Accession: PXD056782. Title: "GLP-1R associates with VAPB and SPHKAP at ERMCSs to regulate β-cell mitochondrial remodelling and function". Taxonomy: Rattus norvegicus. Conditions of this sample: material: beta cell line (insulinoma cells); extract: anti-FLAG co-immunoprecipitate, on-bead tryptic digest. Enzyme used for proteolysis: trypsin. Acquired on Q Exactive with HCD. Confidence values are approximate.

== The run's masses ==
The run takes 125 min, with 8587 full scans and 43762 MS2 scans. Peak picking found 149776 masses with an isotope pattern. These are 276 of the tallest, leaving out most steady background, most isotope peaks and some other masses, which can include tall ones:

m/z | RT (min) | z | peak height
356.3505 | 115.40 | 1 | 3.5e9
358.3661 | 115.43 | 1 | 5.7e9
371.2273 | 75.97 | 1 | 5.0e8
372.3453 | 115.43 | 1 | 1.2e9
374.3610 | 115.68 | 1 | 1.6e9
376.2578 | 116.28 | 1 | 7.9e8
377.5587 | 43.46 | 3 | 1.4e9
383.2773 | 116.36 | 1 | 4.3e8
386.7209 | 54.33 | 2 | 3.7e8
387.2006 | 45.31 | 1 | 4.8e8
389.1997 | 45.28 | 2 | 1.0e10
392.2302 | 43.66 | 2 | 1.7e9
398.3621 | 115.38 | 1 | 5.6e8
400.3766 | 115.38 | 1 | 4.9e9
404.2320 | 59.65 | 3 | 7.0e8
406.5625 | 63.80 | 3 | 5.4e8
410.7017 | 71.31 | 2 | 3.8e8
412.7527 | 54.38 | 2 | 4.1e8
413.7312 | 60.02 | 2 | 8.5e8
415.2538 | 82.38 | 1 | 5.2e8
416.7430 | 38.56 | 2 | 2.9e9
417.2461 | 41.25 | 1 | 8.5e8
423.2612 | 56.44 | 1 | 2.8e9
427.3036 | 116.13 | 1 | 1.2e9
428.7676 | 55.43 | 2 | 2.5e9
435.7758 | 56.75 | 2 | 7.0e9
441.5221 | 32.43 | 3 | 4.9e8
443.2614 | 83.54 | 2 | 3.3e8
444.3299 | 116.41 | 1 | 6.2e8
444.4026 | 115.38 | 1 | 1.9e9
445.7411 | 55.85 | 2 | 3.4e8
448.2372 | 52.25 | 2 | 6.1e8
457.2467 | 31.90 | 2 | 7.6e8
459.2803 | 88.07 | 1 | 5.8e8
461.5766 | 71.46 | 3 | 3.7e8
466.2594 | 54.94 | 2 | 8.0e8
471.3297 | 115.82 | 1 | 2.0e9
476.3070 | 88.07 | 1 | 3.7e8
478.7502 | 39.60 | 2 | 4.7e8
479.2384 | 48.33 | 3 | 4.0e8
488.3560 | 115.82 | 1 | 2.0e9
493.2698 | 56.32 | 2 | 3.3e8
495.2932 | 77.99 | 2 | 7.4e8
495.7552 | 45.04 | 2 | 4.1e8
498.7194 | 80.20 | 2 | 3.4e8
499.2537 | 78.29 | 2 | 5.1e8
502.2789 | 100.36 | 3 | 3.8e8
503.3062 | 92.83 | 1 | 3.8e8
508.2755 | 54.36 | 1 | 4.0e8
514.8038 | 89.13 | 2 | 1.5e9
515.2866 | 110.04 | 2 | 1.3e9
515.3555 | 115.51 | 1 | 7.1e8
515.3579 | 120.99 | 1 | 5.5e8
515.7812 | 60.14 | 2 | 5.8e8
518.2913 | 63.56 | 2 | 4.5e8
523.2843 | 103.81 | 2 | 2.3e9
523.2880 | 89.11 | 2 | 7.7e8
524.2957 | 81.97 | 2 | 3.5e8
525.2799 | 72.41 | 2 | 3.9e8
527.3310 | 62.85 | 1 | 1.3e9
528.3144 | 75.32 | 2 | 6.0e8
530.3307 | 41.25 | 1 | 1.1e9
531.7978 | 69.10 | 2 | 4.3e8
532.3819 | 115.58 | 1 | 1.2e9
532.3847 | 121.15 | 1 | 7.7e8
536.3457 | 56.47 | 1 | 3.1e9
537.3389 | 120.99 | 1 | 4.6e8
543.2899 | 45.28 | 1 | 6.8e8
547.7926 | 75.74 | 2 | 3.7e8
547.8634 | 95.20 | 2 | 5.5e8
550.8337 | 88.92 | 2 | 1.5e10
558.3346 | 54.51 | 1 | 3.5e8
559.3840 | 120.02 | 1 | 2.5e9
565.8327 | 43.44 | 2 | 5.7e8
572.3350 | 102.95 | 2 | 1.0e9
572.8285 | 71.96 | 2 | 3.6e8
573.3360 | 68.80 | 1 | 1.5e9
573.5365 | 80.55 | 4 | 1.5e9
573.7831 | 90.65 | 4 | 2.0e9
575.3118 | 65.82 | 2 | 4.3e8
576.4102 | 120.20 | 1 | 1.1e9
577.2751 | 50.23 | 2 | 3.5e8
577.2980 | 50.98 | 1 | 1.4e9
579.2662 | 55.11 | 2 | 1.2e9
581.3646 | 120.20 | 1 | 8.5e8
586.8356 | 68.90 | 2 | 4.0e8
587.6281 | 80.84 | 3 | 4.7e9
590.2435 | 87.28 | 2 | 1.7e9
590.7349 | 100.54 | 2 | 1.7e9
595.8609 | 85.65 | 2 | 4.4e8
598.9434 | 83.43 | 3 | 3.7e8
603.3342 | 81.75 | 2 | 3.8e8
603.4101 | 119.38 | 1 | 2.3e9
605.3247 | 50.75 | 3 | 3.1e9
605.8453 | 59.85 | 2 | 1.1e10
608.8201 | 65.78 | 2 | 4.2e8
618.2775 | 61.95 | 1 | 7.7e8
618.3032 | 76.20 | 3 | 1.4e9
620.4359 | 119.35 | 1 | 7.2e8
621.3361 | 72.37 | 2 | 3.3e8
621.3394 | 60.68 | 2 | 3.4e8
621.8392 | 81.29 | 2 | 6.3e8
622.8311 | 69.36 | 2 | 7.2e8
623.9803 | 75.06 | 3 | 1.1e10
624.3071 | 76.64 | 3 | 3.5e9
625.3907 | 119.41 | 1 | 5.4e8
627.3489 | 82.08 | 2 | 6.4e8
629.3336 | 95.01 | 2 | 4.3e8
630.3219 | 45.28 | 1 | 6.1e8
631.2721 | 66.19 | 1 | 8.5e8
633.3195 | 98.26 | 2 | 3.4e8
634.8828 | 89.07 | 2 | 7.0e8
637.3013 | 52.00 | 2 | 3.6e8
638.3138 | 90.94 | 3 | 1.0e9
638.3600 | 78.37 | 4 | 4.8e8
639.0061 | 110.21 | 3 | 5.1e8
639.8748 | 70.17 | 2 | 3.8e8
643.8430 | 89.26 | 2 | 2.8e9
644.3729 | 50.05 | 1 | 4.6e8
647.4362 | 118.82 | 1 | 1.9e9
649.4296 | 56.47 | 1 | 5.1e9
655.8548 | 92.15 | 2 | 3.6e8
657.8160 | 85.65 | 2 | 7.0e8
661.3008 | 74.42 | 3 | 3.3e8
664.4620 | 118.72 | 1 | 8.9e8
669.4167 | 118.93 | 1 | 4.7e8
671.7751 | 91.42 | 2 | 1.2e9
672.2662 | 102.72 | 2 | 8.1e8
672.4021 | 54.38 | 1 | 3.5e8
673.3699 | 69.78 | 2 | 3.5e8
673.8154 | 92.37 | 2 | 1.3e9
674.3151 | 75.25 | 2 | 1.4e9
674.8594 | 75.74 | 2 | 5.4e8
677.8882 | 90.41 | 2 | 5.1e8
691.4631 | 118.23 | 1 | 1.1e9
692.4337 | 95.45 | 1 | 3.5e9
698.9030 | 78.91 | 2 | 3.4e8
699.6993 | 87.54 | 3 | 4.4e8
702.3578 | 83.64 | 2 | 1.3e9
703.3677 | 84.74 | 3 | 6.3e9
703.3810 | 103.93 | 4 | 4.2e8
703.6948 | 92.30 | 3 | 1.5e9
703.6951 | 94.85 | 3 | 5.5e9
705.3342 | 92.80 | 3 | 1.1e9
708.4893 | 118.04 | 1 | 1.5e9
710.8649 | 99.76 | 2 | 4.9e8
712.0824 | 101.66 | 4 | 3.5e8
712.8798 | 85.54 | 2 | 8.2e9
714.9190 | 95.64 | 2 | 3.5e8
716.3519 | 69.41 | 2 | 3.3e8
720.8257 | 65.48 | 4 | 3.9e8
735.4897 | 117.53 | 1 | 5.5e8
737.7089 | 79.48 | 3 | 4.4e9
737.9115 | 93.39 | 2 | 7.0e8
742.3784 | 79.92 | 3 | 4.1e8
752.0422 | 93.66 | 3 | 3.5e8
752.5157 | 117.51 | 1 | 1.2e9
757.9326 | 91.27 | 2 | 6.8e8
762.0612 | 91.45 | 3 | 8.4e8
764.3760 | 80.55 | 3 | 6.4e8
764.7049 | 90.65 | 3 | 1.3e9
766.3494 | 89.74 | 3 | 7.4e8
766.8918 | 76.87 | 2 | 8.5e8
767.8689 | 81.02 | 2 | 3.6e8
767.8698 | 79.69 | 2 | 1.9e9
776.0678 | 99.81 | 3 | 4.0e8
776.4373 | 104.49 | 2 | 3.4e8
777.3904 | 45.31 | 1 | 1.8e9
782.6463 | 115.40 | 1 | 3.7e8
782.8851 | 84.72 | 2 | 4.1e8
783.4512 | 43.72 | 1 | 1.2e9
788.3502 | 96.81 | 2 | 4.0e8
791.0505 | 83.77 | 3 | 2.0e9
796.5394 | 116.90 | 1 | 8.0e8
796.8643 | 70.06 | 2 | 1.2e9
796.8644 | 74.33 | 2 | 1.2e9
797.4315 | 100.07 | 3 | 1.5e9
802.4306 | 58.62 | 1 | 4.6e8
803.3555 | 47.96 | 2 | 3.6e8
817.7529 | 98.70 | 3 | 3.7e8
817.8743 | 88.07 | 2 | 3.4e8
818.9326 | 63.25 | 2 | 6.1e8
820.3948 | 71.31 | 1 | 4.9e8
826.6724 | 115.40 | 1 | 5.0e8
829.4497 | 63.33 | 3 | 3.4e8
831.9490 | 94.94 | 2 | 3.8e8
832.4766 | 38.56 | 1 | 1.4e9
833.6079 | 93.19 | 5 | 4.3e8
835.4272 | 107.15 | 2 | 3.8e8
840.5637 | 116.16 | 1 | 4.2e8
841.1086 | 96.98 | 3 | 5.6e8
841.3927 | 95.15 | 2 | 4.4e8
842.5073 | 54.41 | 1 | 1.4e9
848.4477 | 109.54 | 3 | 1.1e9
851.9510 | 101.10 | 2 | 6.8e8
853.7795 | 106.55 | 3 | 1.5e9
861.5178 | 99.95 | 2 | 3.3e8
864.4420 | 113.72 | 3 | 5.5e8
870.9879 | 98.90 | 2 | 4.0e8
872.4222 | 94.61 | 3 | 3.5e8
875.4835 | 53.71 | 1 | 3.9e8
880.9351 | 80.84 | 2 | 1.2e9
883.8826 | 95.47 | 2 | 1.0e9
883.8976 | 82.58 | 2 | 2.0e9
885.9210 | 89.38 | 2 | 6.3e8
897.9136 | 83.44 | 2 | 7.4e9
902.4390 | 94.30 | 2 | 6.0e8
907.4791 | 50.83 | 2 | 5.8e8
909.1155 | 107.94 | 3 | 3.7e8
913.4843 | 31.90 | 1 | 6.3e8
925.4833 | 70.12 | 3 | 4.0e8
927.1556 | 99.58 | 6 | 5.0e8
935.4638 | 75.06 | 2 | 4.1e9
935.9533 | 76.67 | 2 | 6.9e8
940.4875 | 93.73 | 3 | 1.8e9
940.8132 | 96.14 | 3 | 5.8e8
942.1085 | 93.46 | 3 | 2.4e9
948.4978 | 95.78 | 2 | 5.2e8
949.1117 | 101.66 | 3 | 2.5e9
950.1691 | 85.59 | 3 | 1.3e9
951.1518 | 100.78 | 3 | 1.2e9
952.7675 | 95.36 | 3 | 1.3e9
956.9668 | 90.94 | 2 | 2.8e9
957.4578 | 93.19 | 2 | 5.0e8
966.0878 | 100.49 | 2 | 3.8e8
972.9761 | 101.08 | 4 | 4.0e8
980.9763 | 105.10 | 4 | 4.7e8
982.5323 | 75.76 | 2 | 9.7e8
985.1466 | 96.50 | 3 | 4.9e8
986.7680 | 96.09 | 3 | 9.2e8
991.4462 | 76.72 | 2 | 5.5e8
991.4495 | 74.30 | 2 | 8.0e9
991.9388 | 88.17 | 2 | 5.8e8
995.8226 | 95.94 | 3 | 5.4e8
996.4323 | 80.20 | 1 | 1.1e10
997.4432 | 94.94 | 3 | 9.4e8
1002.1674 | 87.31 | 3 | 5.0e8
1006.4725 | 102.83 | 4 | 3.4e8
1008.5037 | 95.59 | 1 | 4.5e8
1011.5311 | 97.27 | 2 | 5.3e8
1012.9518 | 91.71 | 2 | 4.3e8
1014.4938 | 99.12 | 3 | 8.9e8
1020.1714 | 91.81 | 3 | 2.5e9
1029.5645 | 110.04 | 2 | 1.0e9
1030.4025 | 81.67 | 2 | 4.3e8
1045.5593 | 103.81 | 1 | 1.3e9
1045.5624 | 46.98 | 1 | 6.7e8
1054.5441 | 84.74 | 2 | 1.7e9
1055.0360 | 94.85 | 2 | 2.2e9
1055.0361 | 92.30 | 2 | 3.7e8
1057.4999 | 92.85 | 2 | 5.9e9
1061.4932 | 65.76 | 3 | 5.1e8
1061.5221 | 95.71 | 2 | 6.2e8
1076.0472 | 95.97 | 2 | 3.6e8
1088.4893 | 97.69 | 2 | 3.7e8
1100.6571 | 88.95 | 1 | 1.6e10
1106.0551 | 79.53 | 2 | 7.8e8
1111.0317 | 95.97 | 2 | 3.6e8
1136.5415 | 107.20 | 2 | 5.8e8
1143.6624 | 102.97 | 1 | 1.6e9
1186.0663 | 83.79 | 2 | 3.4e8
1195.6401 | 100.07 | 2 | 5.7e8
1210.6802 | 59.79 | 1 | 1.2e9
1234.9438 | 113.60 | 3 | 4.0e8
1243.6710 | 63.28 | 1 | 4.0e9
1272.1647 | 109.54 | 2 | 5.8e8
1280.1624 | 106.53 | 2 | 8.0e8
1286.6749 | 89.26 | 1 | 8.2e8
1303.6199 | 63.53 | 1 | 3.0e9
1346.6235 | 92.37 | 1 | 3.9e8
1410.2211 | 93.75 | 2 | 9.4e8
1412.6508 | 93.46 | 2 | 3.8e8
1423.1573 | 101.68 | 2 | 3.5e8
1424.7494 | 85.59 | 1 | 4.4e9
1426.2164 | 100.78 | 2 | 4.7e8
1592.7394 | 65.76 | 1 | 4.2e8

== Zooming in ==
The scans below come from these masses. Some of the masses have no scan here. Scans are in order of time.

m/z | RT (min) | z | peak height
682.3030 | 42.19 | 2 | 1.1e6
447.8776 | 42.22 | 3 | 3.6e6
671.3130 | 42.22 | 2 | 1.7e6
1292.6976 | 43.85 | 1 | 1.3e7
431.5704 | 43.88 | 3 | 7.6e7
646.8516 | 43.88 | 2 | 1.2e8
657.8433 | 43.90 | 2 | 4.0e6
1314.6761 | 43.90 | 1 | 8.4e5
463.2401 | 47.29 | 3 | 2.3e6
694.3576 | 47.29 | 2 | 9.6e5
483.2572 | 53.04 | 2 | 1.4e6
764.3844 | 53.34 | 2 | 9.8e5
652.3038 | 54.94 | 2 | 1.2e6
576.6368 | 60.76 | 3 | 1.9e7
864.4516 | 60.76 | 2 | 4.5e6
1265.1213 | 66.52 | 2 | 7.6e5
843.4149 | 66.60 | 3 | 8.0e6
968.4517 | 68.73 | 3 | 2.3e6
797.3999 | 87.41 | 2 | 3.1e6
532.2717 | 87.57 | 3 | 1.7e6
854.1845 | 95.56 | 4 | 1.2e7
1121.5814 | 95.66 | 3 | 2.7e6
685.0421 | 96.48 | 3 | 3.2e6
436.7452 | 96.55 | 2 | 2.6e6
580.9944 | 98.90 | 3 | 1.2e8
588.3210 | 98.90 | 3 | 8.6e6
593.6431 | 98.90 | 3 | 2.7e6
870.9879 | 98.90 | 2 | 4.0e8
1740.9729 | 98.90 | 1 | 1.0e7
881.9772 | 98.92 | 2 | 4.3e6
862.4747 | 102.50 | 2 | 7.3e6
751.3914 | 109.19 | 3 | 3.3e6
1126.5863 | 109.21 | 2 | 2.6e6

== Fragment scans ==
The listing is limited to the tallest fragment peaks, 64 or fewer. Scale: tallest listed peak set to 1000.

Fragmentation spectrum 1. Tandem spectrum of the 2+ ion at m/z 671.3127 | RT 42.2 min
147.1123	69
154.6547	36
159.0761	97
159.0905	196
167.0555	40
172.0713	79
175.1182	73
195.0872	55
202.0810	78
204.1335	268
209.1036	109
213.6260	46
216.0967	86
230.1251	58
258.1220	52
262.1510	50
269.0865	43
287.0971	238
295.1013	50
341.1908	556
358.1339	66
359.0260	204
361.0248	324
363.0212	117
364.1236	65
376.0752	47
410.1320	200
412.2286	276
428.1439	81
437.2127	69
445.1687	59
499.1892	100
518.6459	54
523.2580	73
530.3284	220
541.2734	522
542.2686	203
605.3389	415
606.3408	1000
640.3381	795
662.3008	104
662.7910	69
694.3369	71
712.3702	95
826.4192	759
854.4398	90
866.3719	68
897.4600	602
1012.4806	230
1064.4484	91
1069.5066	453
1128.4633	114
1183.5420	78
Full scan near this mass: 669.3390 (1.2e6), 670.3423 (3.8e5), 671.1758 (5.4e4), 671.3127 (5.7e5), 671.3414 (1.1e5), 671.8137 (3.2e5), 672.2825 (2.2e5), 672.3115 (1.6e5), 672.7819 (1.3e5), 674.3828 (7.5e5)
Proposed peptide: ASNGDAWVEAHGK
How sure: high, 99%
Peak identities:
- y1, 147.11
- b2, 159.08
- Imm-W, 159.09
- internal NG, 172.07
- internal HG, 195.09
- internal SN, 202.08
- y2, 204.13
- internal AH, 209.10
- internal AW, 258.12
- internal NGD, 287.10
- y3, 341.19
- internal NGDA, 358.13
- y4, 412.23
- b5-17, 428.14
- internal VEAH, 437.21
- b5, 445.17
- y5-18, 523.26
- y5, 541.27
- y6, 640.34
- p-18^2, 662.30
- p-17^2, 662.79
- y7, 826.42
- y8, 897.46
- y9, 1012.48
- y10, 1069.51
- y11, 1183.54

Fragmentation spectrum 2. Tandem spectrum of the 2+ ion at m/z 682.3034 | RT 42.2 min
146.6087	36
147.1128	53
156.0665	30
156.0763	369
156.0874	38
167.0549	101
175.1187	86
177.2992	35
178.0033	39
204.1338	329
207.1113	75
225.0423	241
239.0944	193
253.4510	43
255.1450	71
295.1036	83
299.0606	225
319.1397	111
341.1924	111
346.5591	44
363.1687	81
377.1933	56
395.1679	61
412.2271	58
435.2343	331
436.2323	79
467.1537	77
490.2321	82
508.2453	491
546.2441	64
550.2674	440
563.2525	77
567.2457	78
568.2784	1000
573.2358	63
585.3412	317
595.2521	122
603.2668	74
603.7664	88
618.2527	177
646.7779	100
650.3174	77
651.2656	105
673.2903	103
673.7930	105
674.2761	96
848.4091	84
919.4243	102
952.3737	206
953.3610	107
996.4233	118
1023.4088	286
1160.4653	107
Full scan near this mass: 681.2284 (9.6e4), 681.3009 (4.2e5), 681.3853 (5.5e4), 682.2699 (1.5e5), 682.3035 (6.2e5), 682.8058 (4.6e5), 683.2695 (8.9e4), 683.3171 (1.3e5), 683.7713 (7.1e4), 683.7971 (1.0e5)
Against scan 1, this peptide measures about 21.98 Da heavier. Shared peaks include scan 1's y1, y2, y3 and y4. Shifted by that mass: that scan's y5 to 563.25, y7 to 848.41, y8 to 919.42.
Proposed peptide: ASNGDAWVEAHGK with a sodium ion in place of a proton (+21.982 Da) (unlocalised)
How sure: fairly high, 90%
Peak identities:
- y1, 147.11
- y2, 204.13
- y3, 341.19
- y4, 412.23
- y10^2, 546.24
- y5, 563.25
- y11^2, 603.27
- y11^2+i, 603.77
- y12^2, 646.78
- p-18^2, 673.29
- p-17^2, 673.79
- y7, 848.41
- y8, 919.42
- b9, 952.37
- b10, 1023.41
- b11, 1160.47

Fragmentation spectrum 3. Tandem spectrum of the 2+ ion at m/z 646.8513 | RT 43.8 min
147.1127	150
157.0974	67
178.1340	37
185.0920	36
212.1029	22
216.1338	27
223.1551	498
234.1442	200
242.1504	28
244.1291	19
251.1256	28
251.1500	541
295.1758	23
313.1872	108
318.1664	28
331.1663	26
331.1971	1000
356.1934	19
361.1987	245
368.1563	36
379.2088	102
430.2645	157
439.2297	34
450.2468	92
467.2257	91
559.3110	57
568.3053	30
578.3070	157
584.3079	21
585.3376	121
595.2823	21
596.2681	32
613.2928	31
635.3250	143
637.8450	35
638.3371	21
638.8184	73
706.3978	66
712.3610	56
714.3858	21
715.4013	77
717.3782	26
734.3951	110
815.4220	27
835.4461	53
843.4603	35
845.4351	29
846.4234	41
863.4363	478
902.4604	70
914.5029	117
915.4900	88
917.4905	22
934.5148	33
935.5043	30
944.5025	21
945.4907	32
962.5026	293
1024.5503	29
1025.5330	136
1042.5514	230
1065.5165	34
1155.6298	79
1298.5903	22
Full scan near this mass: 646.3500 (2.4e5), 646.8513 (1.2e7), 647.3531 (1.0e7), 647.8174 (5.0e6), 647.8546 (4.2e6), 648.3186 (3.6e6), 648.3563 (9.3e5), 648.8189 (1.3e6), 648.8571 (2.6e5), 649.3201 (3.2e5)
Proposed peptide: HLQAQGVEVPSK
How sure: high, 99%
Peak identities:
- y1, 147.11
- internal GV, 157.10
- internal PS, 185.09
- y2-18, 216.13
- a2, 223.16
- y2, 234.14
- internal LQ, 242.15
- b2, 251.15
- y3-18, 313.19
- b6^2, 318.17
- y3, 331.20
- internal AQGV, 356.19
- b3-18, 361.20
- b3, 379.21
- y4, 430.26
- b4, 450.25
- y5, 559.31
- b5, 578.31
- b6, 635.33
- p-18^2, 637.85
- p-17^2, 638.34
- a7, 706.40
- y7, 715.40
- b7, 734.40
- a8, 835.45
- y8, 843.46
- b8-18, 845.44
- b8, 863.44
- y9, 914.50
- a9, 934.51
- b9-18, 944.50
- b9, 962.50
- y10-18, 1024.55
- y10-17, 1025.53
- y10, 1042.55
- y11, 1155.63
Probably mixed in: QTYSTEPNNLK/2 at m/z 647.82, with y5 585.34, y7 815.42, y8 902.46, y9 1065.52

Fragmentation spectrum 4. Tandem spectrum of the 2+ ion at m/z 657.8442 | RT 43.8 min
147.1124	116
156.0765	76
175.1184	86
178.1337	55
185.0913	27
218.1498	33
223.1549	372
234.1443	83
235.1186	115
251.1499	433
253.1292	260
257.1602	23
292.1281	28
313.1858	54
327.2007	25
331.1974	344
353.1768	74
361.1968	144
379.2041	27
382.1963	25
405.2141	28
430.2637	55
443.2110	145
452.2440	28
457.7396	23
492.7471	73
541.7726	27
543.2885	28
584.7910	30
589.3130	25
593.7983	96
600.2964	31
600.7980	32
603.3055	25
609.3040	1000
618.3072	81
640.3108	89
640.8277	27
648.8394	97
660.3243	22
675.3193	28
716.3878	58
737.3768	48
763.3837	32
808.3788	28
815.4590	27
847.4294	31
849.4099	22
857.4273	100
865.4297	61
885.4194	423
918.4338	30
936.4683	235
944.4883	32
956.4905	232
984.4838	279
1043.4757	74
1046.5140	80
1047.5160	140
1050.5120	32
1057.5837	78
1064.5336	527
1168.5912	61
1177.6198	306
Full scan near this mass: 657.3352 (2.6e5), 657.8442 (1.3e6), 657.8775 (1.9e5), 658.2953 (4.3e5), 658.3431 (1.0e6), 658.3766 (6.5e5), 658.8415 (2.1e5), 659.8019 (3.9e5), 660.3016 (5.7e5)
Compared with scan 3, the neutral mass is about 21.99 Da heavier. Shared peaks include scan 3's b2, b3, y1, y2, y3 and y4. Shifted by that mass: scan 3's b8 to 885.42, b9 to 984.48, y7 to 737.38, y8 to 865.43, y9 to 936.47.
Proposed peptide: HLQAQGVEVPSK with a sodium ion in place of a proton (+21.982 Da); the site is not settled
How sure: fairly high, 90%
Peak identities:
- y1, 147.11
- internal PS, 185.09
- a2, 223.15
- y2, 234.14
- b2, 251.15
- y3-18, 313.19
- y3, 331.20
- b3-18, 361.20
- b3, 379.20
- y4, 430.26
- b8^2, 443.21
- b9^2, 492.75
- b11^2, 584.79
- y11^2, 589.31
- b6-17, 618.31
- p-18^2, 648.84
- b7-18, 716.39
- y7, 737.38
- y8-18, 847.43
- a8, 857.43
- y8, 865.43
- b8, 885.42
- y9, 936.47
- a9, 956.49
- b9, 984.48
- y10-18, 1046.51
- y10-17, 1047.52
- y10, 1064.53
- y11, 1177.62

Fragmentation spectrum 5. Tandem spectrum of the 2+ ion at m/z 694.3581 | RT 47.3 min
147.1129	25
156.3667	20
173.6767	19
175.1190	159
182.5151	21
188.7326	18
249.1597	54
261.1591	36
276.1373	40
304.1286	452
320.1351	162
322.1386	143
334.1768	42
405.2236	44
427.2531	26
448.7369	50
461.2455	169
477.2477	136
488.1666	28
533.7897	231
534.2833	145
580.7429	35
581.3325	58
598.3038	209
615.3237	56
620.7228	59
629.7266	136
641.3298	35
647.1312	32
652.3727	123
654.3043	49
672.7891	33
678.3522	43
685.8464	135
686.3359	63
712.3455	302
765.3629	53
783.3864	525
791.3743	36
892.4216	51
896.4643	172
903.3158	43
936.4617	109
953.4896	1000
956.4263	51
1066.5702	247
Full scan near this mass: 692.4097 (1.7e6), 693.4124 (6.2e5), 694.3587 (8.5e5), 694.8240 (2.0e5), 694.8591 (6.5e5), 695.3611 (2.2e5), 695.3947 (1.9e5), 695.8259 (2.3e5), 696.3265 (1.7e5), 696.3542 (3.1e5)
Proposed peptide: GTYLGLANHGQTR
How sure: high, 99%
Peak identities:
- y1, 175.12
- b3-18, 304.13
- b3, 322.14
- internal YLG, 334.18
- y8^2, 448.74
- y4, 461.25
- y9^2, 477.25
- y10^2, 533.79
- y5, 598.30
- y11^2, 615.32
- p-17^2, 685.85
- y6, 712.35
- y7, 783.39
- y8, 896.46
- y9-17, 936.46
- y9, 953.49
- y10, 1066.57

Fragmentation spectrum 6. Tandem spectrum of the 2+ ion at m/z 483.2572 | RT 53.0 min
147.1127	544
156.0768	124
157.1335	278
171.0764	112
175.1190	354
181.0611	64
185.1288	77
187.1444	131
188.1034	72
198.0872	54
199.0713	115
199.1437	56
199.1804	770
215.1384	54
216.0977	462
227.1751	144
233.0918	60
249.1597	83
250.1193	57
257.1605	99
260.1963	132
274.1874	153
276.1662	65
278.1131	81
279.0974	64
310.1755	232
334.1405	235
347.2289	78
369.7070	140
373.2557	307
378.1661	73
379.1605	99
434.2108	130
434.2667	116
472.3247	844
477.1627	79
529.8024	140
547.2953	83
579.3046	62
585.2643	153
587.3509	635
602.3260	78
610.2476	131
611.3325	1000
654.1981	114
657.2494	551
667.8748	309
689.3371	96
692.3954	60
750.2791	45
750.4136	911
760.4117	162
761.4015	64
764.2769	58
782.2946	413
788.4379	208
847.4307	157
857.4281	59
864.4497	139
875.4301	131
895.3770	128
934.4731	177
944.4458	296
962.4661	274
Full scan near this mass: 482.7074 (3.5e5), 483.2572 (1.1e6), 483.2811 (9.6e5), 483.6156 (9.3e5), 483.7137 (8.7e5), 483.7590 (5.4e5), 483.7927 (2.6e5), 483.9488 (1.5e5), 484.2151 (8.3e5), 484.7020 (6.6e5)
Proposed peptide: TNYDVVVR
How sure: high, 99%
Peak identities:
- y1, 175.12
- a2, 188.10
- b2-18, 198.09
- b2-17, 199.07
- b2, 216.10
- y2-17, 257.16
- y2, 274.19
- y3, 373.26
- internal YDV, 378.17
- b3, 379.16
- y4, 472.32
- b4-17, 477.16
- y5, 587.35
- y6, 750.41
- y7-17, 847.43
- y7, 864.45

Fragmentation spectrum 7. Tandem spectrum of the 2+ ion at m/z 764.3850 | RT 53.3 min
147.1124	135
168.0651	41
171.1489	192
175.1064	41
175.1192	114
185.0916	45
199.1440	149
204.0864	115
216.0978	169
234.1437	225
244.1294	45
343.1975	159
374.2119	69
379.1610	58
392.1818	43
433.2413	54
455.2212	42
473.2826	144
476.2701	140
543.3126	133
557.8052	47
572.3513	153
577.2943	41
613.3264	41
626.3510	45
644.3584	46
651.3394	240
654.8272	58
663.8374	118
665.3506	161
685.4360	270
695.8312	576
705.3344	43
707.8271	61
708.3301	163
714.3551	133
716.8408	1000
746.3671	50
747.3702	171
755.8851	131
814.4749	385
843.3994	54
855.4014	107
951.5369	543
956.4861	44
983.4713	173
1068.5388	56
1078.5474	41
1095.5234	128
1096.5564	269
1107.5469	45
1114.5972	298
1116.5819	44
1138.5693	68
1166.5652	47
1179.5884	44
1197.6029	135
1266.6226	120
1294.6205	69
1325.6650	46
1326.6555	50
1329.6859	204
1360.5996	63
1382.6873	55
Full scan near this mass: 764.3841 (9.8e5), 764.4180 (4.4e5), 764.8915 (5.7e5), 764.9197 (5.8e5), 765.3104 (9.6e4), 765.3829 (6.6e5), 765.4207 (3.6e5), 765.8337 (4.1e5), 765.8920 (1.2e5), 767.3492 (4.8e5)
Proposed peptide: TTQTLQTLGEAQSK and a sodium ion in place of a proton (+21.982 Da), position not fixed by the fragments
How sure: fairly high, 90%
Peak identities:
- y1, 147.11
- a2, 175.11
- b2-18, 185.09
- y2, 234.14
- internal QTL, 343.20
- y4, 433.24
- y12-17^2, 654.83
- y9, 983.47
- y10-18, 1078.55
- b10, 1095.52
- y10, 1096.56
- a11, 1138.57
- b11, 1166.57
- y11-18, 1179.59
- y11, 1197.60
- a12, 1266.62
- b12, 1294.62
- y12, 1325.67

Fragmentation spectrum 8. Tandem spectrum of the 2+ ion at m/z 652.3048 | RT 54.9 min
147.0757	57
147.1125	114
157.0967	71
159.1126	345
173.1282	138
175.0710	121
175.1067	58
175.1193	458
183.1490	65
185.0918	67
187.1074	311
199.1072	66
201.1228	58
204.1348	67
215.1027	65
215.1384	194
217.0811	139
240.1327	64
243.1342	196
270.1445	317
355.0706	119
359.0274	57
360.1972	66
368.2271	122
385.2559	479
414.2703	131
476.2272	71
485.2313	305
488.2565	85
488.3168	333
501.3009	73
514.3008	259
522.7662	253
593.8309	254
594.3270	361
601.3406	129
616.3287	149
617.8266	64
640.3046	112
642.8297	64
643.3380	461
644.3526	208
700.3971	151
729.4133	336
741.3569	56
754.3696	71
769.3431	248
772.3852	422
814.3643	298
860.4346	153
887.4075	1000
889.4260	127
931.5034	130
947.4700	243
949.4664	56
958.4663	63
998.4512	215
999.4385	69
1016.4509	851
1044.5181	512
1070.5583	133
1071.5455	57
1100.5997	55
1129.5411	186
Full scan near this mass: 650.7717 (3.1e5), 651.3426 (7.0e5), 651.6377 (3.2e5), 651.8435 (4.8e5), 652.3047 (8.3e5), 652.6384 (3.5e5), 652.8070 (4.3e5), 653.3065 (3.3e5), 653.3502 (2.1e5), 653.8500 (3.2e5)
Proposed peptide: SSLEDEEEPIR
How sure: high, 99%
Peak identities:
- a2, 147.08
- internal SL-28, 173.13
- b2, 175.07
- y1, 175.12
- internal SL, 201.12
- internal LE-28, 215.14
- internal LE, 243.13
- b3-18, 270.14
- y3-17, 368.23
- y3, 385.26
- y4, 514.30
- y5, 643.34
- y6-18, 754.37
- y6, 772.39
- y7, 887.41
- y8-18, 998.45
- y8-17, 999.44
- y8, 1016.45
- y9, 1129.54

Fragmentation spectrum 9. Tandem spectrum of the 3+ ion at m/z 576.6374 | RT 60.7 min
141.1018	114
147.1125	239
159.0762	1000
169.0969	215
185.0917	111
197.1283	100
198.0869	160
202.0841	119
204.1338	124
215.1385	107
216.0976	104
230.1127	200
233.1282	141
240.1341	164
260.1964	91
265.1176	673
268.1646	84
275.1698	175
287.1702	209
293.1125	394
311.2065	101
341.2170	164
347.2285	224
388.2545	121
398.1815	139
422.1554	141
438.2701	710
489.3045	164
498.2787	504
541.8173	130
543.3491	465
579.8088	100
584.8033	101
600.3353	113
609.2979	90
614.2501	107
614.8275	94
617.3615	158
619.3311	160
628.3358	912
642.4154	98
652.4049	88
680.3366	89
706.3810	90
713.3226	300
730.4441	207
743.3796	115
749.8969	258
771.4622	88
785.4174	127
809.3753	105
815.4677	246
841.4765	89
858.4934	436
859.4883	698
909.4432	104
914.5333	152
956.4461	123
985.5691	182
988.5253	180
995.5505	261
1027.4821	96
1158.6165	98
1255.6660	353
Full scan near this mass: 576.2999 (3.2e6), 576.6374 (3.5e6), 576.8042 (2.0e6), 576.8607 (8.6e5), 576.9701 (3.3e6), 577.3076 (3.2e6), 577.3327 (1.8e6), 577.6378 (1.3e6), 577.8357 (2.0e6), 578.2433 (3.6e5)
Proposed peptide: SAASGVPYHSEVPVSLK
How sure: high, 99%
Peak identities:
- y1, 147.11
- b2, 159.08
- internal VP, 197.13
- internal ASG-18, 198.09
- y4-17^2, 215.14
- internal ASG, 216.10
- b3, 230.11
- y2, 260.20
- y3, 347.23
- internal PYH, 398.18
- y9^2, 498.28
- y5, 543.35
- y10^2, 579.81
- y11-18^2, 619.33
- y11^2, 628.34
- y6, 642.42
- y13^2, 706.38
- internal PYHSEV, 713.32
- y14^2, 749.90
- y7, 771.46
- y15^2, 785.42
- y8, 858.49
- y9, 995.55
- y10, 1158.62
- y11, 1255.67
Probably mixed in: YEELQTLAGK/2 at m/z 576.30, with y2 204.13, y3 275.17, b2 293.11, y4 388.25, b3 422.16, y5 489.30, y6 617.36, y7 730.44, y8 859.49, y9 988.53

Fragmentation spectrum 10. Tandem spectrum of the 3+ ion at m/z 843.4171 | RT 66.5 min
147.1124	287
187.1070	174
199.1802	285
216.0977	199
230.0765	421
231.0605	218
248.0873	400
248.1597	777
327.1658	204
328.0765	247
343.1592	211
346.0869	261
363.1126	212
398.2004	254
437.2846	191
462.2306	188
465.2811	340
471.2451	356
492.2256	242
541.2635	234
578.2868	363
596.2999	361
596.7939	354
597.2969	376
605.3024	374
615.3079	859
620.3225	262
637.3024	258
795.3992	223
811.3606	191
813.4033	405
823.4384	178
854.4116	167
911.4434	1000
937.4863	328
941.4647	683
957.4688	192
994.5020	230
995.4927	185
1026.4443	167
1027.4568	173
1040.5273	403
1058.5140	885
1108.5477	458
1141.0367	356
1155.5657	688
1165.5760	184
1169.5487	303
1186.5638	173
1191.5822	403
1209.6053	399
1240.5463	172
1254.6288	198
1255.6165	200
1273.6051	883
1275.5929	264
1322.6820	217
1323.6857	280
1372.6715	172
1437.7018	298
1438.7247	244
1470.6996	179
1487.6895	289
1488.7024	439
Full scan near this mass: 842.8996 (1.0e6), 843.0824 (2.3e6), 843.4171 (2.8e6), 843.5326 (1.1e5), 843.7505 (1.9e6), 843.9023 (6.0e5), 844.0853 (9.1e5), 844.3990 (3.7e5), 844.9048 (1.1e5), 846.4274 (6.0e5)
Proposed peptide: KLGGDGSPTQVDVSQFGSFKEDTK as its M+1 isotope
How sure: high, 99%
Peak identities:
- y1, 147.11
- internal VS, 187.11
- internal SQ, 216.10
- internal GGD, 230.08
- y2, 248.16
- internal PTQ, 327.17
- internal QVD, 343.16
- b9-18^2, 398.20
- b10-18^2, 462.23
- b10^2, 471.25
- y4, 492.23
- internal PTQVD, 541.26
- b12^2, 578.29
- b7-18, 597.30
- b7, 615.31
- y5, 620.32
- y11^2, 637.30
- b9-18, 795.40
- b9, 813.40
- y7, 854.41
- y8, 911.44
- b10, 941.46
- b11, 1040.53
- y9, 1058.51
- b12, 1155.57
- y10-17, 1169.55
- y10, 1186.56
- b13, 1254.63
- y11, 1273.61
- y12, 1372.67
- y13, 1487.69
- y13+i, 1488.70

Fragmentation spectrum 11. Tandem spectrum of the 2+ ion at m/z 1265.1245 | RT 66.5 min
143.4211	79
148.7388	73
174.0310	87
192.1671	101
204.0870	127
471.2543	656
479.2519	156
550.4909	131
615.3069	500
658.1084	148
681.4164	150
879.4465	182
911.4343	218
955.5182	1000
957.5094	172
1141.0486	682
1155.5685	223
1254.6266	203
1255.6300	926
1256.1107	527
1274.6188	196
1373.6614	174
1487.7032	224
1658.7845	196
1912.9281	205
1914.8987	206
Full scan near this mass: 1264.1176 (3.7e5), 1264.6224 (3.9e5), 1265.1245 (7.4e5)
Proposed peptide: KLGGDGSPTQVDVSQFGSFKEDTK as its M+2 isotope
How sure: fairly high, 90%
Peak identities:
- b5, 471.25
- b7, 615.31
- y8, 911.43
- b12, 1155.57
- b13, 1254.63
- b13+i, 1255.63
- y13, 1487.70
- y17, 1912.93

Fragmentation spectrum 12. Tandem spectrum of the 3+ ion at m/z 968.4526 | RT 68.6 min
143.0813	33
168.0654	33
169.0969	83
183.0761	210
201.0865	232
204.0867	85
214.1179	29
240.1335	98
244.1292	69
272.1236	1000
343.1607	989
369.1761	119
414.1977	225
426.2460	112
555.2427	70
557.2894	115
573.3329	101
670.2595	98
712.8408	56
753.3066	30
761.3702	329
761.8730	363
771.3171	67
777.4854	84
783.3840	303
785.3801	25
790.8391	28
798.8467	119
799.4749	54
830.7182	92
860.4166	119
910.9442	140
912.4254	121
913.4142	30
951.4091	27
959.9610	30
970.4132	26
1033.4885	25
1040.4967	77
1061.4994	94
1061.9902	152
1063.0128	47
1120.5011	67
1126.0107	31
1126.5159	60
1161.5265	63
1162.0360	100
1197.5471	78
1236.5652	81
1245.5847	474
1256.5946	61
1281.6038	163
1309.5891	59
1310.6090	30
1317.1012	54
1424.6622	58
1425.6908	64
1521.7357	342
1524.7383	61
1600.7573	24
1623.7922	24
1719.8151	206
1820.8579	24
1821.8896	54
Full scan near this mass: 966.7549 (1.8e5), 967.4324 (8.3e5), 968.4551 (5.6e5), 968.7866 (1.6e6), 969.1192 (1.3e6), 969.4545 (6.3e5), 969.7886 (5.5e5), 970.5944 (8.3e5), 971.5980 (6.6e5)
Proposed peptide: (ac)-SAAAAPAAEGEDTPTPPASEKEPEMPGPR
How sure: high, 99%
Peak identities:
- internal AA, 143.08
- internal AP, 169.10
- b2-18, 183.08
- b2, 201.09
- internal AAA, 214.12
- internal AAP, 240.13
- a3, 244.13
- b3, 272.12
- b4, 343.16
- internal PAAE, 369.18
- b5, 414.20
- y4, 426.25
- internal PAAEGE, 555.24
- y5, 557.29
- y13^2, 712.84
- y14^2, 761.37
- y14^2+i, 761.87
- y7, 783.38
- y16^2, 860.42
- y17^2, 910.94
- y8, 912.43
- y20^2, 1061.50
- y21^2, 1126.01
- y21^2+i, 1126.52
- y22^2, 1161.53
- y22^2+i, 1162.04
- y24-18^2, 1236.57
- y24^2, 1245.58
- y11, 1256.59
- y12-17, 1310.61
- y13, 1424.66
- y14, 1521.74
- y16, 1719.82
- y17, 1820.86

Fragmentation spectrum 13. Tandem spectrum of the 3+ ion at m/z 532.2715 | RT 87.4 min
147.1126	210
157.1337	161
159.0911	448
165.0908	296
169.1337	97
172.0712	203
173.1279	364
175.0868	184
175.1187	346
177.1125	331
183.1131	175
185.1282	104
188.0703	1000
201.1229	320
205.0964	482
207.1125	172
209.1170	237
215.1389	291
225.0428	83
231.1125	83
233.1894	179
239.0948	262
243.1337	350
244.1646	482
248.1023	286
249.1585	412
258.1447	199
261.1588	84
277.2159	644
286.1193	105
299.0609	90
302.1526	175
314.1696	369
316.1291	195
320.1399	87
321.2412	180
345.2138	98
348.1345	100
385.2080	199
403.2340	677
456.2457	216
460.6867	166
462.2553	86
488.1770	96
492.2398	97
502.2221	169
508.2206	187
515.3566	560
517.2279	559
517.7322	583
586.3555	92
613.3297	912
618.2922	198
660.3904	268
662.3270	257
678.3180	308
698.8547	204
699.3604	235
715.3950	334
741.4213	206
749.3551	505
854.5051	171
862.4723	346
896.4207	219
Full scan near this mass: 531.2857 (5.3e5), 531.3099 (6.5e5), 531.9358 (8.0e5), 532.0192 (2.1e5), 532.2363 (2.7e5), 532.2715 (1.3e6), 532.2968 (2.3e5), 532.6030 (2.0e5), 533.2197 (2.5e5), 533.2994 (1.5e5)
Proposed peptide: LEALAAEFSSNWQK as its M+1 isotope
How sure: fairly high, 85%
Also possible: another sequence or form [very low, 15%]
Peak identities:
- y1, 147.11
- Imm-W, 159.09
- a2, 215.14
- b2, 243.13
- y2-17, 258.14
- b3, 314.17
- y5, 662.33
- y6, 749.36
- y7, 896.42

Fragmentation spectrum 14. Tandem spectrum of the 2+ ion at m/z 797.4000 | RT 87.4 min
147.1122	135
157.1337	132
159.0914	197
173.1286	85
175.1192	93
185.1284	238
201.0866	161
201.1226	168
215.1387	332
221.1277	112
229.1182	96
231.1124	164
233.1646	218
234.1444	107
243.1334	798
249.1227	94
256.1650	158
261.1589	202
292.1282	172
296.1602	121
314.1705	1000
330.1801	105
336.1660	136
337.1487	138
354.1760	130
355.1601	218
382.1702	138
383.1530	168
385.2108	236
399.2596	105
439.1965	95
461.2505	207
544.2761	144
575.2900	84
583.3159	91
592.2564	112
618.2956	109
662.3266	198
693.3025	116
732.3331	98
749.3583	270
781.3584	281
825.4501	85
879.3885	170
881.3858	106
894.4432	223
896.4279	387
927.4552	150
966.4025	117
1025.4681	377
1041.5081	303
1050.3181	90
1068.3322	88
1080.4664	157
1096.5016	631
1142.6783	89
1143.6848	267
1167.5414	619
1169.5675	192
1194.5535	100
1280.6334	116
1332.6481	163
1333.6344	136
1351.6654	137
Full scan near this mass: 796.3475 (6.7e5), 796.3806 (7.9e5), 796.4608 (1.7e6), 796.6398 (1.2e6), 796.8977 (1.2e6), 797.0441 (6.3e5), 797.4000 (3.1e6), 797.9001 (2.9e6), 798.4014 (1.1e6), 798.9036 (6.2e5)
Proposed peptide: LEALAAEFSSNWQK
How sure: high, 99%
Peak identities:
- y1, 147.11
- internal AL-28, 157.13
- Imm-W, 159.09
- internal AL, 185.13
- internal EA, 201.09
- a2, 215.14
- b2, 243.13
- internal ALA, 256.17
- b3-18, 296.16
- b3, 314.17
- internal EALA, 385.21
- y3, 461.25
- y4, 575.29
- y5, 662.33
- y6-17, 732.33
- y6, 749.36
- y7-17, 879.39
- y7, 896.43
- y8, 1025.47
- y9, 1096.50
- y10, 1167.54
- y11, 1280.63
- y12, 1351.67

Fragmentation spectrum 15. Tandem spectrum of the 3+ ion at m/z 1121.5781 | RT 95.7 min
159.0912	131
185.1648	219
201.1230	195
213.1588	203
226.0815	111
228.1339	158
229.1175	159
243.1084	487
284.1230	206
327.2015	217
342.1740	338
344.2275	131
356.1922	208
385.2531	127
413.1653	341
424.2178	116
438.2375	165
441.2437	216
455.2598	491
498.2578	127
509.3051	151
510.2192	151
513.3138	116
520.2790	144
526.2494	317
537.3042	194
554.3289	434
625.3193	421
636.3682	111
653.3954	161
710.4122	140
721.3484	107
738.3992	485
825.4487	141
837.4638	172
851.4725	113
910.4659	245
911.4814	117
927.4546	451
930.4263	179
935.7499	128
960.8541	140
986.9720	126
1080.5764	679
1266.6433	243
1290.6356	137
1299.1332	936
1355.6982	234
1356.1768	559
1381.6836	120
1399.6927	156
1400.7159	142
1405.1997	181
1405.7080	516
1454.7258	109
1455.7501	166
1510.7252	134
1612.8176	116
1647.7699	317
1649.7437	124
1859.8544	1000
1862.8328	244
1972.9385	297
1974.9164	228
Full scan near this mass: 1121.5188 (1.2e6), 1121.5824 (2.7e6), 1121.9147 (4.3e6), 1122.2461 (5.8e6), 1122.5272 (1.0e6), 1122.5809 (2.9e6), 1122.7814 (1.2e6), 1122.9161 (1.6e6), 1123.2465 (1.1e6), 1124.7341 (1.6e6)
Proposed peptide: VLNQVVLPGEELVLPDHEDADGLGGPGEQPLR
How sure: high, 99%
Peak identities:
- a2, 185.16
- b2, 213.16
- internal LN, 228.13
- internal NQ, 243.11
- internal PGE, 284.12
- b3, 327.20
- internal NQV, 342.17
- internal LNQ, 356.19
- y3, 385.25
- internal PGEE, 413.17
- b4-17, 438.24
- internal NQVV, 441.24
- b4, 455.26
- y4, 513.31
- internal PGEEL, 526.25
- b5-17, 537.30
- b5, 554.33
- internal PGEELV, 625.32
- b6-17, 636.37
- b6, 653.40
- y9, 910.47
- y18^2, 930.43
- y19^2, 986.97
- y11, 1080.58
- y13, 1266.64
- y25^2, 1299.13
- y14, 1381.68
- y27^2, 1405.20
- y27^2+i, 1405.71
- y28^2, 1454.73
- y15, 1510.73
- y16, 1647.77
- y18, 1859.85
- y19, 1972.94

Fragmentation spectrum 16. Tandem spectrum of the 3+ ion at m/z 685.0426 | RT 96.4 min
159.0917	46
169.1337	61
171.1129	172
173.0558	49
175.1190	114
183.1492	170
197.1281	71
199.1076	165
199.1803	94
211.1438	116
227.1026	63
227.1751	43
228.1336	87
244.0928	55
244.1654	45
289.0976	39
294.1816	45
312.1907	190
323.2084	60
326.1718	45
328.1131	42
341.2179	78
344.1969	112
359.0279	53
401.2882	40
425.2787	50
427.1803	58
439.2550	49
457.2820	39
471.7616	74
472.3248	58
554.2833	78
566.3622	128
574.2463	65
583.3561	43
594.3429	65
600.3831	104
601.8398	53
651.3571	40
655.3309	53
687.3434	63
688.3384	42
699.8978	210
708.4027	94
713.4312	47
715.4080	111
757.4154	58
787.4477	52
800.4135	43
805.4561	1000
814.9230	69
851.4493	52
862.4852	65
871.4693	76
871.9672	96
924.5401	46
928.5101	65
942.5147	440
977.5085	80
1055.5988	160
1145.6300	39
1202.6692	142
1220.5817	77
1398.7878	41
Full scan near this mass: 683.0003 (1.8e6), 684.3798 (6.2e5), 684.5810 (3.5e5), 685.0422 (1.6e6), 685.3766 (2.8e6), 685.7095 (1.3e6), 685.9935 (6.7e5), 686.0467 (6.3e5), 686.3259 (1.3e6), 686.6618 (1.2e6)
Proposed peptide: TPLLDDPVFIHPSSVLFR
How sure: high, 99%
Peak identities:
- internal PV-28, 169.13
- a2, 171.11
- y1, 175.12
- internal PL-28, 183.15
- internal PV, 197.13
- b2, 199.11
- internal LL-28, 199.18
- internal PL, 211.14
- internal LL, 227.18
- b3-18, 294.18
- b3, 312.19
- internal DDP, 328.11
- internal PVF, 344.20
- b4, 425.28
- internal DDPV, 427.18
- internal PLLD, 439.26
- internal PVFI, 457.28
- y8^2, 471.76
- internal PLLDD, 554.28
- internal PVFIH, 594.34
- y10^2, 601.84
- y17^3, 651.36
- b6, 655.33
- y12^2, 699.90
- y6, 708.40
- y13^2, 757.42
- y7-18, 787.45
- y7, 805.46
- y14^2, 814.92
- b8, 851.45
- y15^2, 871.47
- y15^2+i, 871.97
- y8, 942.51
- y9, 1055.60
- y10, 1202.67
- y12, 1398.79

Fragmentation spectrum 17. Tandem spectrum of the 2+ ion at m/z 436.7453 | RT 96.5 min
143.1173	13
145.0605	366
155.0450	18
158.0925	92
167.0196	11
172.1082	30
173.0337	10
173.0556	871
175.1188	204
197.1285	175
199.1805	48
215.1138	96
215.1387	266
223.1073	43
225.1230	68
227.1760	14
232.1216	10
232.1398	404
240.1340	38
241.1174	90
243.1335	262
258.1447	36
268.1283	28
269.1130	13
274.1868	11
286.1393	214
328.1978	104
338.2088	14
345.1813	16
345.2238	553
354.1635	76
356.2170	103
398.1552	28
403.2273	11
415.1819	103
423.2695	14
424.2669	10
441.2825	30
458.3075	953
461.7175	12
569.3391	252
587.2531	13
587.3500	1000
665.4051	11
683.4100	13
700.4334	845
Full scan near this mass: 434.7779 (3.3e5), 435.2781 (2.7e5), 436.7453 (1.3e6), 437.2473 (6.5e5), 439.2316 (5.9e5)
Proposed peptide: (carb)-ELELLGR
How sure: fairly high, 90%
Peak identities:
- a1, 145.06
- y1-17, 158.09
- b1, 173.06
- y1, 175.12
- internal LL-28, 199.18
- y2-17, 215.11
- internal LE-28, 215.14
- internal LE-18, 225.12
- internal LL, 227.18
- y2, 232.14
- internal LE, 243.13
- a2, 258.14
- b2-18, 268.13
- b2, 286.14
- y3-17, 328.20
- internal LEL-18, 338.21
- y3, 345.22
- internal LEL, 356.22
- b3, 415.18
- y4-17, 441.28
- y4, 458.31
- y5-18, 569.34
- y5, 587.35
- y6-17, 683.41
- y6, 700.43

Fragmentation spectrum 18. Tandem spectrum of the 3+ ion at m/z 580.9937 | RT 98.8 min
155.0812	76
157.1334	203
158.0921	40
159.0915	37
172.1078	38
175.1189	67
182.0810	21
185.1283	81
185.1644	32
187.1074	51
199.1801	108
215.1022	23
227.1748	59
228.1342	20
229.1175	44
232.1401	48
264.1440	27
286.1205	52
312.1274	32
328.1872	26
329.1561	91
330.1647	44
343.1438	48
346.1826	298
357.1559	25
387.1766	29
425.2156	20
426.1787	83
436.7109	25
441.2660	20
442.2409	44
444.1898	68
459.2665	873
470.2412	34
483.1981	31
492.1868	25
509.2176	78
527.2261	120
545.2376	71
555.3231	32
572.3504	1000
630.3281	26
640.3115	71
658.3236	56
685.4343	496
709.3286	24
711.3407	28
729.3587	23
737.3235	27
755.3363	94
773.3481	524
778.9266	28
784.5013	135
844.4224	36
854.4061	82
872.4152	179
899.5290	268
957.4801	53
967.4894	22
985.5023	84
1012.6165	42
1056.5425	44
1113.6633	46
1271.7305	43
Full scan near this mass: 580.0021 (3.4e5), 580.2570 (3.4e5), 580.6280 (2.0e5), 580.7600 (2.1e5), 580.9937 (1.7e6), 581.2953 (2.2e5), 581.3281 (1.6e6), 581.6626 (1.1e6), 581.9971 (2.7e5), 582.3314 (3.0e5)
Proposed peptide: ALPGMGTTIDVILINGR
How sure: high, 99%
Peak identities:
- internal PG, 155.08
- a2, 157.13
- y1-17, 158.09
- y1, 175.12
- b2, 185.13
- internal DV-28, 187.11
- internal IL-28, 199.18
- internal DV, 215.10
- internal IL, 227.17
- internal IN, 228.13
- internal ID, 229.12
- y2, 232.14
- internal PGM, 286.12
- internal IDV, 328.19
- y3-17, 329.16
- internal TID, 330.16
- internal PGMG, 343.14
- y3, 346.18
- y8-18^2, 441.27
- y4-17, 442.24
- internal PGMGT, 444.19
- y4, 459.27
- b5, 470.24
- internal PGMGTT, 545.24
- y5-17, 555.32
- y5, 572.35
- y6, 685.43
- b8, 729.36
- y15^2, 778.93
- y7, 784.50
- y8, 899.53
- y9, 1012.62
- b11, 1056.54
- y10, 1113.66
- y12, 1271.73

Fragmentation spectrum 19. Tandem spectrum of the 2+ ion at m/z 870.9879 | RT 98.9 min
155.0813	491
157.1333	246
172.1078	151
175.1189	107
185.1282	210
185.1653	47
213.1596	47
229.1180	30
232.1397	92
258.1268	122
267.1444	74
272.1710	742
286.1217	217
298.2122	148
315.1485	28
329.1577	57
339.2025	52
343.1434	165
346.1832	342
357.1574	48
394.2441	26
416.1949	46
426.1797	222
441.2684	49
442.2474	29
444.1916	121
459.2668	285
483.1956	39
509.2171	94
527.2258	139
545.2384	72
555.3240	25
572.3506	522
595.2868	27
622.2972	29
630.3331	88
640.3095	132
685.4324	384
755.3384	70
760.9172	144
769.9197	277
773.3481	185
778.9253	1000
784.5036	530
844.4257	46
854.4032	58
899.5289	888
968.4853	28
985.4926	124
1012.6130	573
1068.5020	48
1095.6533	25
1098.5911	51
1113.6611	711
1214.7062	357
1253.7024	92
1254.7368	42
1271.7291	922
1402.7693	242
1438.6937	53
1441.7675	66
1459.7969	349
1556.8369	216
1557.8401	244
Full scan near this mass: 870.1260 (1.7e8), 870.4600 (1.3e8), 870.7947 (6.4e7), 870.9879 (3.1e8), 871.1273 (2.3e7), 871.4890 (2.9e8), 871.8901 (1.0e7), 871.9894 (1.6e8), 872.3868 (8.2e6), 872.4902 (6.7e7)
Same neutral mass as scan 18, at another charge and at about the same time. Shared peaks include scan 18's y5, y6, y7, y8, y9, y10, y12 and y15^2.
Proposed peptide: ALPGMGTTIDVILINGR
How sure: high, 99%
Peak identities:
- internal PG, 155.08
- a2, 157.13
- y1, 175.12
- b2, 185.13
- internal VI-28, 185.17
- internal VI, 213.16
- internal ID, 229.12
- y2, 232.14
- internal PGM, 286.12
- y3-17, 329.16
- b4, 339.20
- internal PGMG, 343.14
- y3, 346.18
- internal IDVI, 441.27
- internal PGMGT, 444.19
- y4, 459.27
- internal PGMGTT, 545.24
- y5-17, 555.32
- y5, 572.35
- y6, 685.43
- y15-18^2, 769.92
- y15^2, 778.93
- y7, 784.50
- y8, 899.53
- y9, 1012.61
- y10-18, 1095.65
- y10, 1113.66
- y11, 1214.71
- y12, 1271.73
- y13, 1402.77
- y14, 1459.80
- y15, 1556.84
- y15+i, 1557.84

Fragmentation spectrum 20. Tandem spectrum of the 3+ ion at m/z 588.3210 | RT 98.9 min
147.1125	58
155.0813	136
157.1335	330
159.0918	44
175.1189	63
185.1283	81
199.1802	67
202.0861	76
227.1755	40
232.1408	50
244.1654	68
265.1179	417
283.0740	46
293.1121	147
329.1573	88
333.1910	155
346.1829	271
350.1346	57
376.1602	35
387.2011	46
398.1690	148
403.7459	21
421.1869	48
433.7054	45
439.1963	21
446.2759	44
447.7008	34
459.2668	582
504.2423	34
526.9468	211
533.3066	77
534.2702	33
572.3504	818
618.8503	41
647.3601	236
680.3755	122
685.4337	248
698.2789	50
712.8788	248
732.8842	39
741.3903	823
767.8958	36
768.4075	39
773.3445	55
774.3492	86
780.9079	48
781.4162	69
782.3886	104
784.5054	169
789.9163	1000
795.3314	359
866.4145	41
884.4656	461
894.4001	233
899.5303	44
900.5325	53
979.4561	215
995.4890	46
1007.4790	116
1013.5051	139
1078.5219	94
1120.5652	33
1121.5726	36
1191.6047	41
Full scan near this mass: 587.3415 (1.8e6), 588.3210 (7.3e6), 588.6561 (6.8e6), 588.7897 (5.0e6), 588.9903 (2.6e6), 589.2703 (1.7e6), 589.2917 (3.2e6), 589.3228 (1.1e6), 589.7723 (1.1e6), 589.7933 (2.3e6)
Compared with scan 19, the neutral mass is about 21.98 Da heavier. Shared peaks include scan 19's b2, y1, y2, y3, y4, y5, y6 and y7. Shifted by that mass, divided by the ion's charge: scan 19's y15^2 to 789.92.
Proposed peptide: ALPGMGTTIDVILINGR plus a sodium ion in place of a proton (+21.982 Da), site not determined
How sure: fairly high, 90%
Peak identities:
- internal PG, 155.08
- a2, 157.13
- y1, 175.12
- b2, 185.13
- internal IL-28, 199.18
- internal IL, 227.18
- y2, 232.14
- y3-17, 329.16
- y3, 346.18
- y4, 459.27
- y15^3, 526.95
- y5, 572.35
- y11^2, 618.85
- y12^2, 647.36
- y6, 685.43
- y13^2, 712.88
- y14-17^2, 732.88
- y14^2, 741.39
- y15-18^2, 780.91
- y15-18^2+i, 781.42
- y7, 784.51
- y15^2, 789.92
- b10, 979.46
- b11, 1078.52
- b12, 1191.60

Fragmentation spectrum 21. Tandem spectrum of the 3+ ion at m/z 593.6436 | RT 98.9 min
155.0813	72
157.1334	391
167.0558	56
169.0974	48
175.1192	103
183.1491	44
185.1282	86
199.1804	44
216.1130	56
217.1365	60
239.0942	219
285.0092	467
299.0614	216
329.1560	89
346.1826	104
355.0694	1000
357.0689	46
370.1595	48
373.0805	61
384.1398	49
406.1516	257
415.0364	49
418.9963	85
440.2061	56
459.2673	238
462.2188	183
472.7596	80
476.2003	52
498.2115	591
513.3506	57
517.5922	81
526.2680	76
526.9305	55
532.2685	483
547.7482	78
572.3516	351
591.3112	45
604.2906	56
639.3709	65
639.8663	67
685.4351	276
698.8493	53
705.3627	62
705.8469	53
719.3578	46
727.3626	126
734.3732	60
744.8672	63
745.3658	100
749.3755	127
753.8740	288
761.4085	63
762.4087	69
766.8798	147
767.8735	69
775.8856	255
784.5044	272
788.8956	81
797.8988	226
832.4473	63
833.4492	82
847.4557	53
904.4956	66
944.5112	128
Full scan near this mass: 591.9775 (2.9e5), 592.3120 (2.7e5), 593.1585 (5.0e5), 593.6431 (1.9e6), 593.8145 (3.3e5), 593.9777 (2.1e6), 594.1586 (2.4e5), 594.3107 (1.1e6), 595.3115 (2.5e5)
Relative to scan 19, the neutral mass is about 37.95 Da heavier. Shared peaks include scan 19's b2, y1, y3, y4, y5, y6 and y7. Moved by the same mass, divided by the ion's charge: scan 19's y15^2 to 797.90.
Proposed peptide: ALPGMGTTIDVILINGR with a calcium ion in place of two protons (+37.947 Da) (unlocalised)
How sure: fairly high, 90%
Peak identities:
- a2, 157.13
- y1, 175.12
- b2, 185.13
- y3-17, 329.16
- y3, 346.18
- y4, 459.27
- y15^3, 532.27
- y5, 572.35
- y6, 685.44
- y14^2, 749.38
- y7, 784.50
- y15-18^2, 788.90
- y15^2, 797.90

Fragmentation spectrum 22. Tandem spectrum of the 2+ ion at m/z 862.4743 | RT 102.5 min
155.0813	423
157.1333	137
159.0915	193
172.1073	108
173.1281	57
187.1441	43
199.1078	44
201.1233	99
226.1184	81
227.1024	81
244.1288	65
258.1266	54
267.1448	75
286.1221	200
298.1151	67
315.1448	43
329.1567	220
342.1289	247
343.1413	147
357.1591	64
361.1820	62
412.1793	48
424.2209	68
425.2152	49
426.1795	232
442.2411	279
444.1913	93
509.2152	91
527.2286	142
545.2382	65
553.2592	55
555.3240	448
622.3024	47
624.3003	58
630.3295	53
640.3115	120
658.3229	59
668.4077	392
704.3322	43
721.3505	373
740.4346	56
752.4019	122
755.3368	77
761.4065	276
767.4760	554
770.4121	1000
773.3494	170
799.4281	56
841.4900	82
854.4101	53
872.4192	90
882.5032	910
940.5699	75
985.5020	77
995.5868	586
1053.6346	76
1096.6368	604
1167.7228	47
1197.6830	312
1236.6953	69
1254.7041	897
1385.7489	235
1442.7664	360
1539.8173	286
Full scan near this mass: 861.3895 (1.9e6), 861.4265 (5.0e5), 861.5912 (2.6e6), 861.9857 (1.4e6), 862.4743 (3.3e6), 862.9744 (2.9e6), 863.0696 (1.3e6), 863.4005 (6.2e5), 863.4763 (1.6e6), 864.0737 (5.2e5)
Against scan 18, the neutral mass is about 17.03 Da lighter. Shifted by that mass: that scan's y3 to 329.16, y4 to 442.24, y5 to 555.32, y6 to 668.41, y7 to 767.48.
Proposed peptide: ALPGMGTTIDVILIN(-nh3)GR
How sure: medium, 70%
Also possible: another sequence or form [very low, 30%]
Peak identities:
- internal PG, 155.08
- a2, 157.13
- internal PGM, 286.12
- y3, 329.16
- internal PGMG, 343.14
- y4-17, 425.22
- y4, 442.24
- internal PGMGT, 444.19
- internal PGMGTT, 545.24
- y5, 555.32
- y6, 668.41
- y15-18^2, 761.41
- y7, 767.48
- y15^2, 770.41
- y8, 882.50
- y9, 995.59
- y10, 1096.64
- y11, 1197.68
- y12-18, 1236.70
- y12, 1254.70
- y13, 1385.75
- y14, 1442.77
- y15, 1539.82

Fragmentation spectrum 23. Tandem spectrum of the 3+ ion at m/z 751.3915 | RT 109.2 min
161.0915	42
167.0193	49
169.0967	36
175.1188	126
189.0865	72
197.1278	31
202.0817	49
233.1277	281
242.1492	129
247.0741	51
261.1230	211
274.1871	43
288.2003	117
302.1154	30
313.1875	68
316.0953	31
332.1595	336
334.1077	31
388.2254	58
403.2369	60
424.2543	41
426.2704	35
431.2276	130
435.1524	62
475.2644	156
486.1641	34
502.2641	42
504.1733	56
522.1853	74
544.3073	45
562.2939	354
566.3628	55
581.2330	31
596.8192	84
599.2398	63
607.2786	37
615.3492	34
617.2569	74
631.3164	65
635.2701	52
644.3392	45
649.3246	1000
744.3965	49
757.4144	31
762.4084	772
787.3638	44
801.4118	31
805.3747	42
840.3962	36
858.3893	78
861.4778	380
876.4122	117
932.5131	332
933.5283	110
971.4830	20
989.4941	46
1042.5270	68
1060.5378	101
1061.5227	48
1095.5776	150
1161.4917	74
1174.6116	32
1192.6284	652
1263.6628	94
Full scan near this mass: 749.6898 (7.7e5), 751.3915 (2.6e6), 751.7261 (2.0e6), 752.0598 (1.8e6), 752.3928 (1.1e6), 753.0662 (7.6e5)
Proposed peptide: STMDSILGALAPYAVLSSSNVR
How sure: high, 99%
Peak identities:
- a2, 161.09
- internal AP, 169.10
- y1, 175.12
- b2, 189.09
- internal SN, 202.08
- internal PY-28, 233.13
- internal LGA, 242.15
- internal MD, 247.07
- internal PY, 261.12
- y2, 274.19
- b3-18, 302.12
- internal GALA, 313.19
- internal MDS-18, 316.10
- internal APY, 332.16
- internal MDS, 334.11
- y3, 388.23
- internal PYAV, 431.23
- b4, 435.15
- y4, 475.26
- b5-18, 504.17
- b5, 522.19
- y5, 562.29
- y11^2, 596.82
- a6, 607.28
- b6-18, 617.26
- y6-18, 631.32
- b6, 635.27
- y6, 649.32
- y7-18, 744.40
- y7, 762.41
- b8-18, 787.36
- b8, 805.37
- y8, 861.48
- b9, 876.41
- y9, 932.51
- b10-18, 971.48
- b10, 989.49
- b11-18, 1042.53
- b11, 1060.54
- y10, 1095.58
- y11-18, 1174.61
- y11, 1192.63
- y12, 1263.66

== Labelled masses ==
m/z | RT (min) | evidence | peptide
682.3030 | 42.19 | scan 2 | ASNGDAWVEAHGK with a sodium ion in place of a proton (+21.982 Da) (unlocalised)
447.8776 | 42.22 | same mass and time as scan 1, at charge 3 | ASNGDAWVEAHGK
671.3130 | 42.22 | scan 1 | ASNGDAWVEAHGK
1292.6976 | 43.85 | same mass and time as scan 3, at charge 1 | HLQAQGVEVPSK
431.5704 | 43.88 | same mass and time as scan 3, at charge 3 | HLQAQGVEVPSK
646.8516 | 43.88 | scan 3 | HLQAQGVEVPSK
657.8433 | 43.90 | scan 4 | HLQAQGVEVPSK with a sodium ion in place of a proton (+21.982 Da) (unlocalised)
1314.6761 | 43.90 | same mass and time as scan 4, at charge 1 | HLQAQGVEVPSK with a sodium ion in place of a proton (+21.982 Da) (unlocalised)
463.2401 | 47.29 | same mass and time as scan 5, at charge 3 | GTYLGLANHGQTR
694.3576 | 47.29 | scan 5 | GTYLGLANHGQTR
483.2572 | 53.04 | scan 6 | TNYDVVVR
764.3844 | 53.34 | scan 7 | TTQTLQTLGEAQSK with a sodium ion in place of a proton (+21.982 Da); the site is not settled
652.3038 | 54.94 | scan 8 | SSLEDEEEPIR
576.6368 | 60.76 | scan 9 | SAASGVPYHSEVPVSLK
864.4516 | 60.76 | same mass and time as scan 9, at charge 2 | SAASGVPYHSEVPVSLK
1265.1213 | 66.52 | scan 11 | KLGGDGSPTQVDVSQFGSFKEDTK as its M+2 isotope
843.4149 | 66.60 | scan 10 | KLGGDGSPTQVDVSQFGSFKEDTK as its M+1 isotope
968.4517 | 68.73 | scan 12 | (ac)-SAAAAPAAEGEDTPTPPASEKEPEMPGPR
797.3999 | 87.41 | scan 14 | LEALAAEFSSNWQK
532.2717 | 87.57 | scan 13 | LEALAAEFSSNWQK as its M+1 isotope
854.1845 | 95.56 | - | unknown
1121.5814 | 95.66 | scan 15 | VLNQVVLPGEELVLPDHEDADGLGGPGEQPLR
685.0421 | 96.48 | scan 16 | TPLLDDPVFIHPSSVLFR
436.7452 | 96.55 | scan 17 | (carb)-ELELLGR
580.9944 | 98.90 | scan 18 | ALPGMGTTIDVILINGR
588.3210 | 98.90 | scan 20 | ALPGMGTTIDVILINGR with a sodium ion in place of a proton (+21.982 Da); the site is not settled
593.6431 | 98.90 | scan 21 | ALPGMGTTIDVILINGR with a calcium ion in place of two protons (+37.947 Da); the site is not settled
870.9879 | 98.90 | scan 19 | ALPGMGTTIDVILINGR
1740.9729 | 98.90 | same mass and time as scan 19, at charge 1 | ALPGMGTTIDVILINGR
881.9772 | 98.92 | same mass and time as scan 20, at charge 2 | ALPGMGTTIDVILINGR plus a sodium ion in place of a proton (+21.982 Da), site not determined
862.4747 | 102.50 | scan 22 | ALPGMGTTIDVILIN(-nh3)GR (uncertain)
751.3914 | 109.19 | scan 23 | STMDSILGALAPYAVLSSSNVR
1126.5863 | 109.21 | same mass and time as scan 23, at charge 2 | STMDSILGALAPYAVLSSSNVR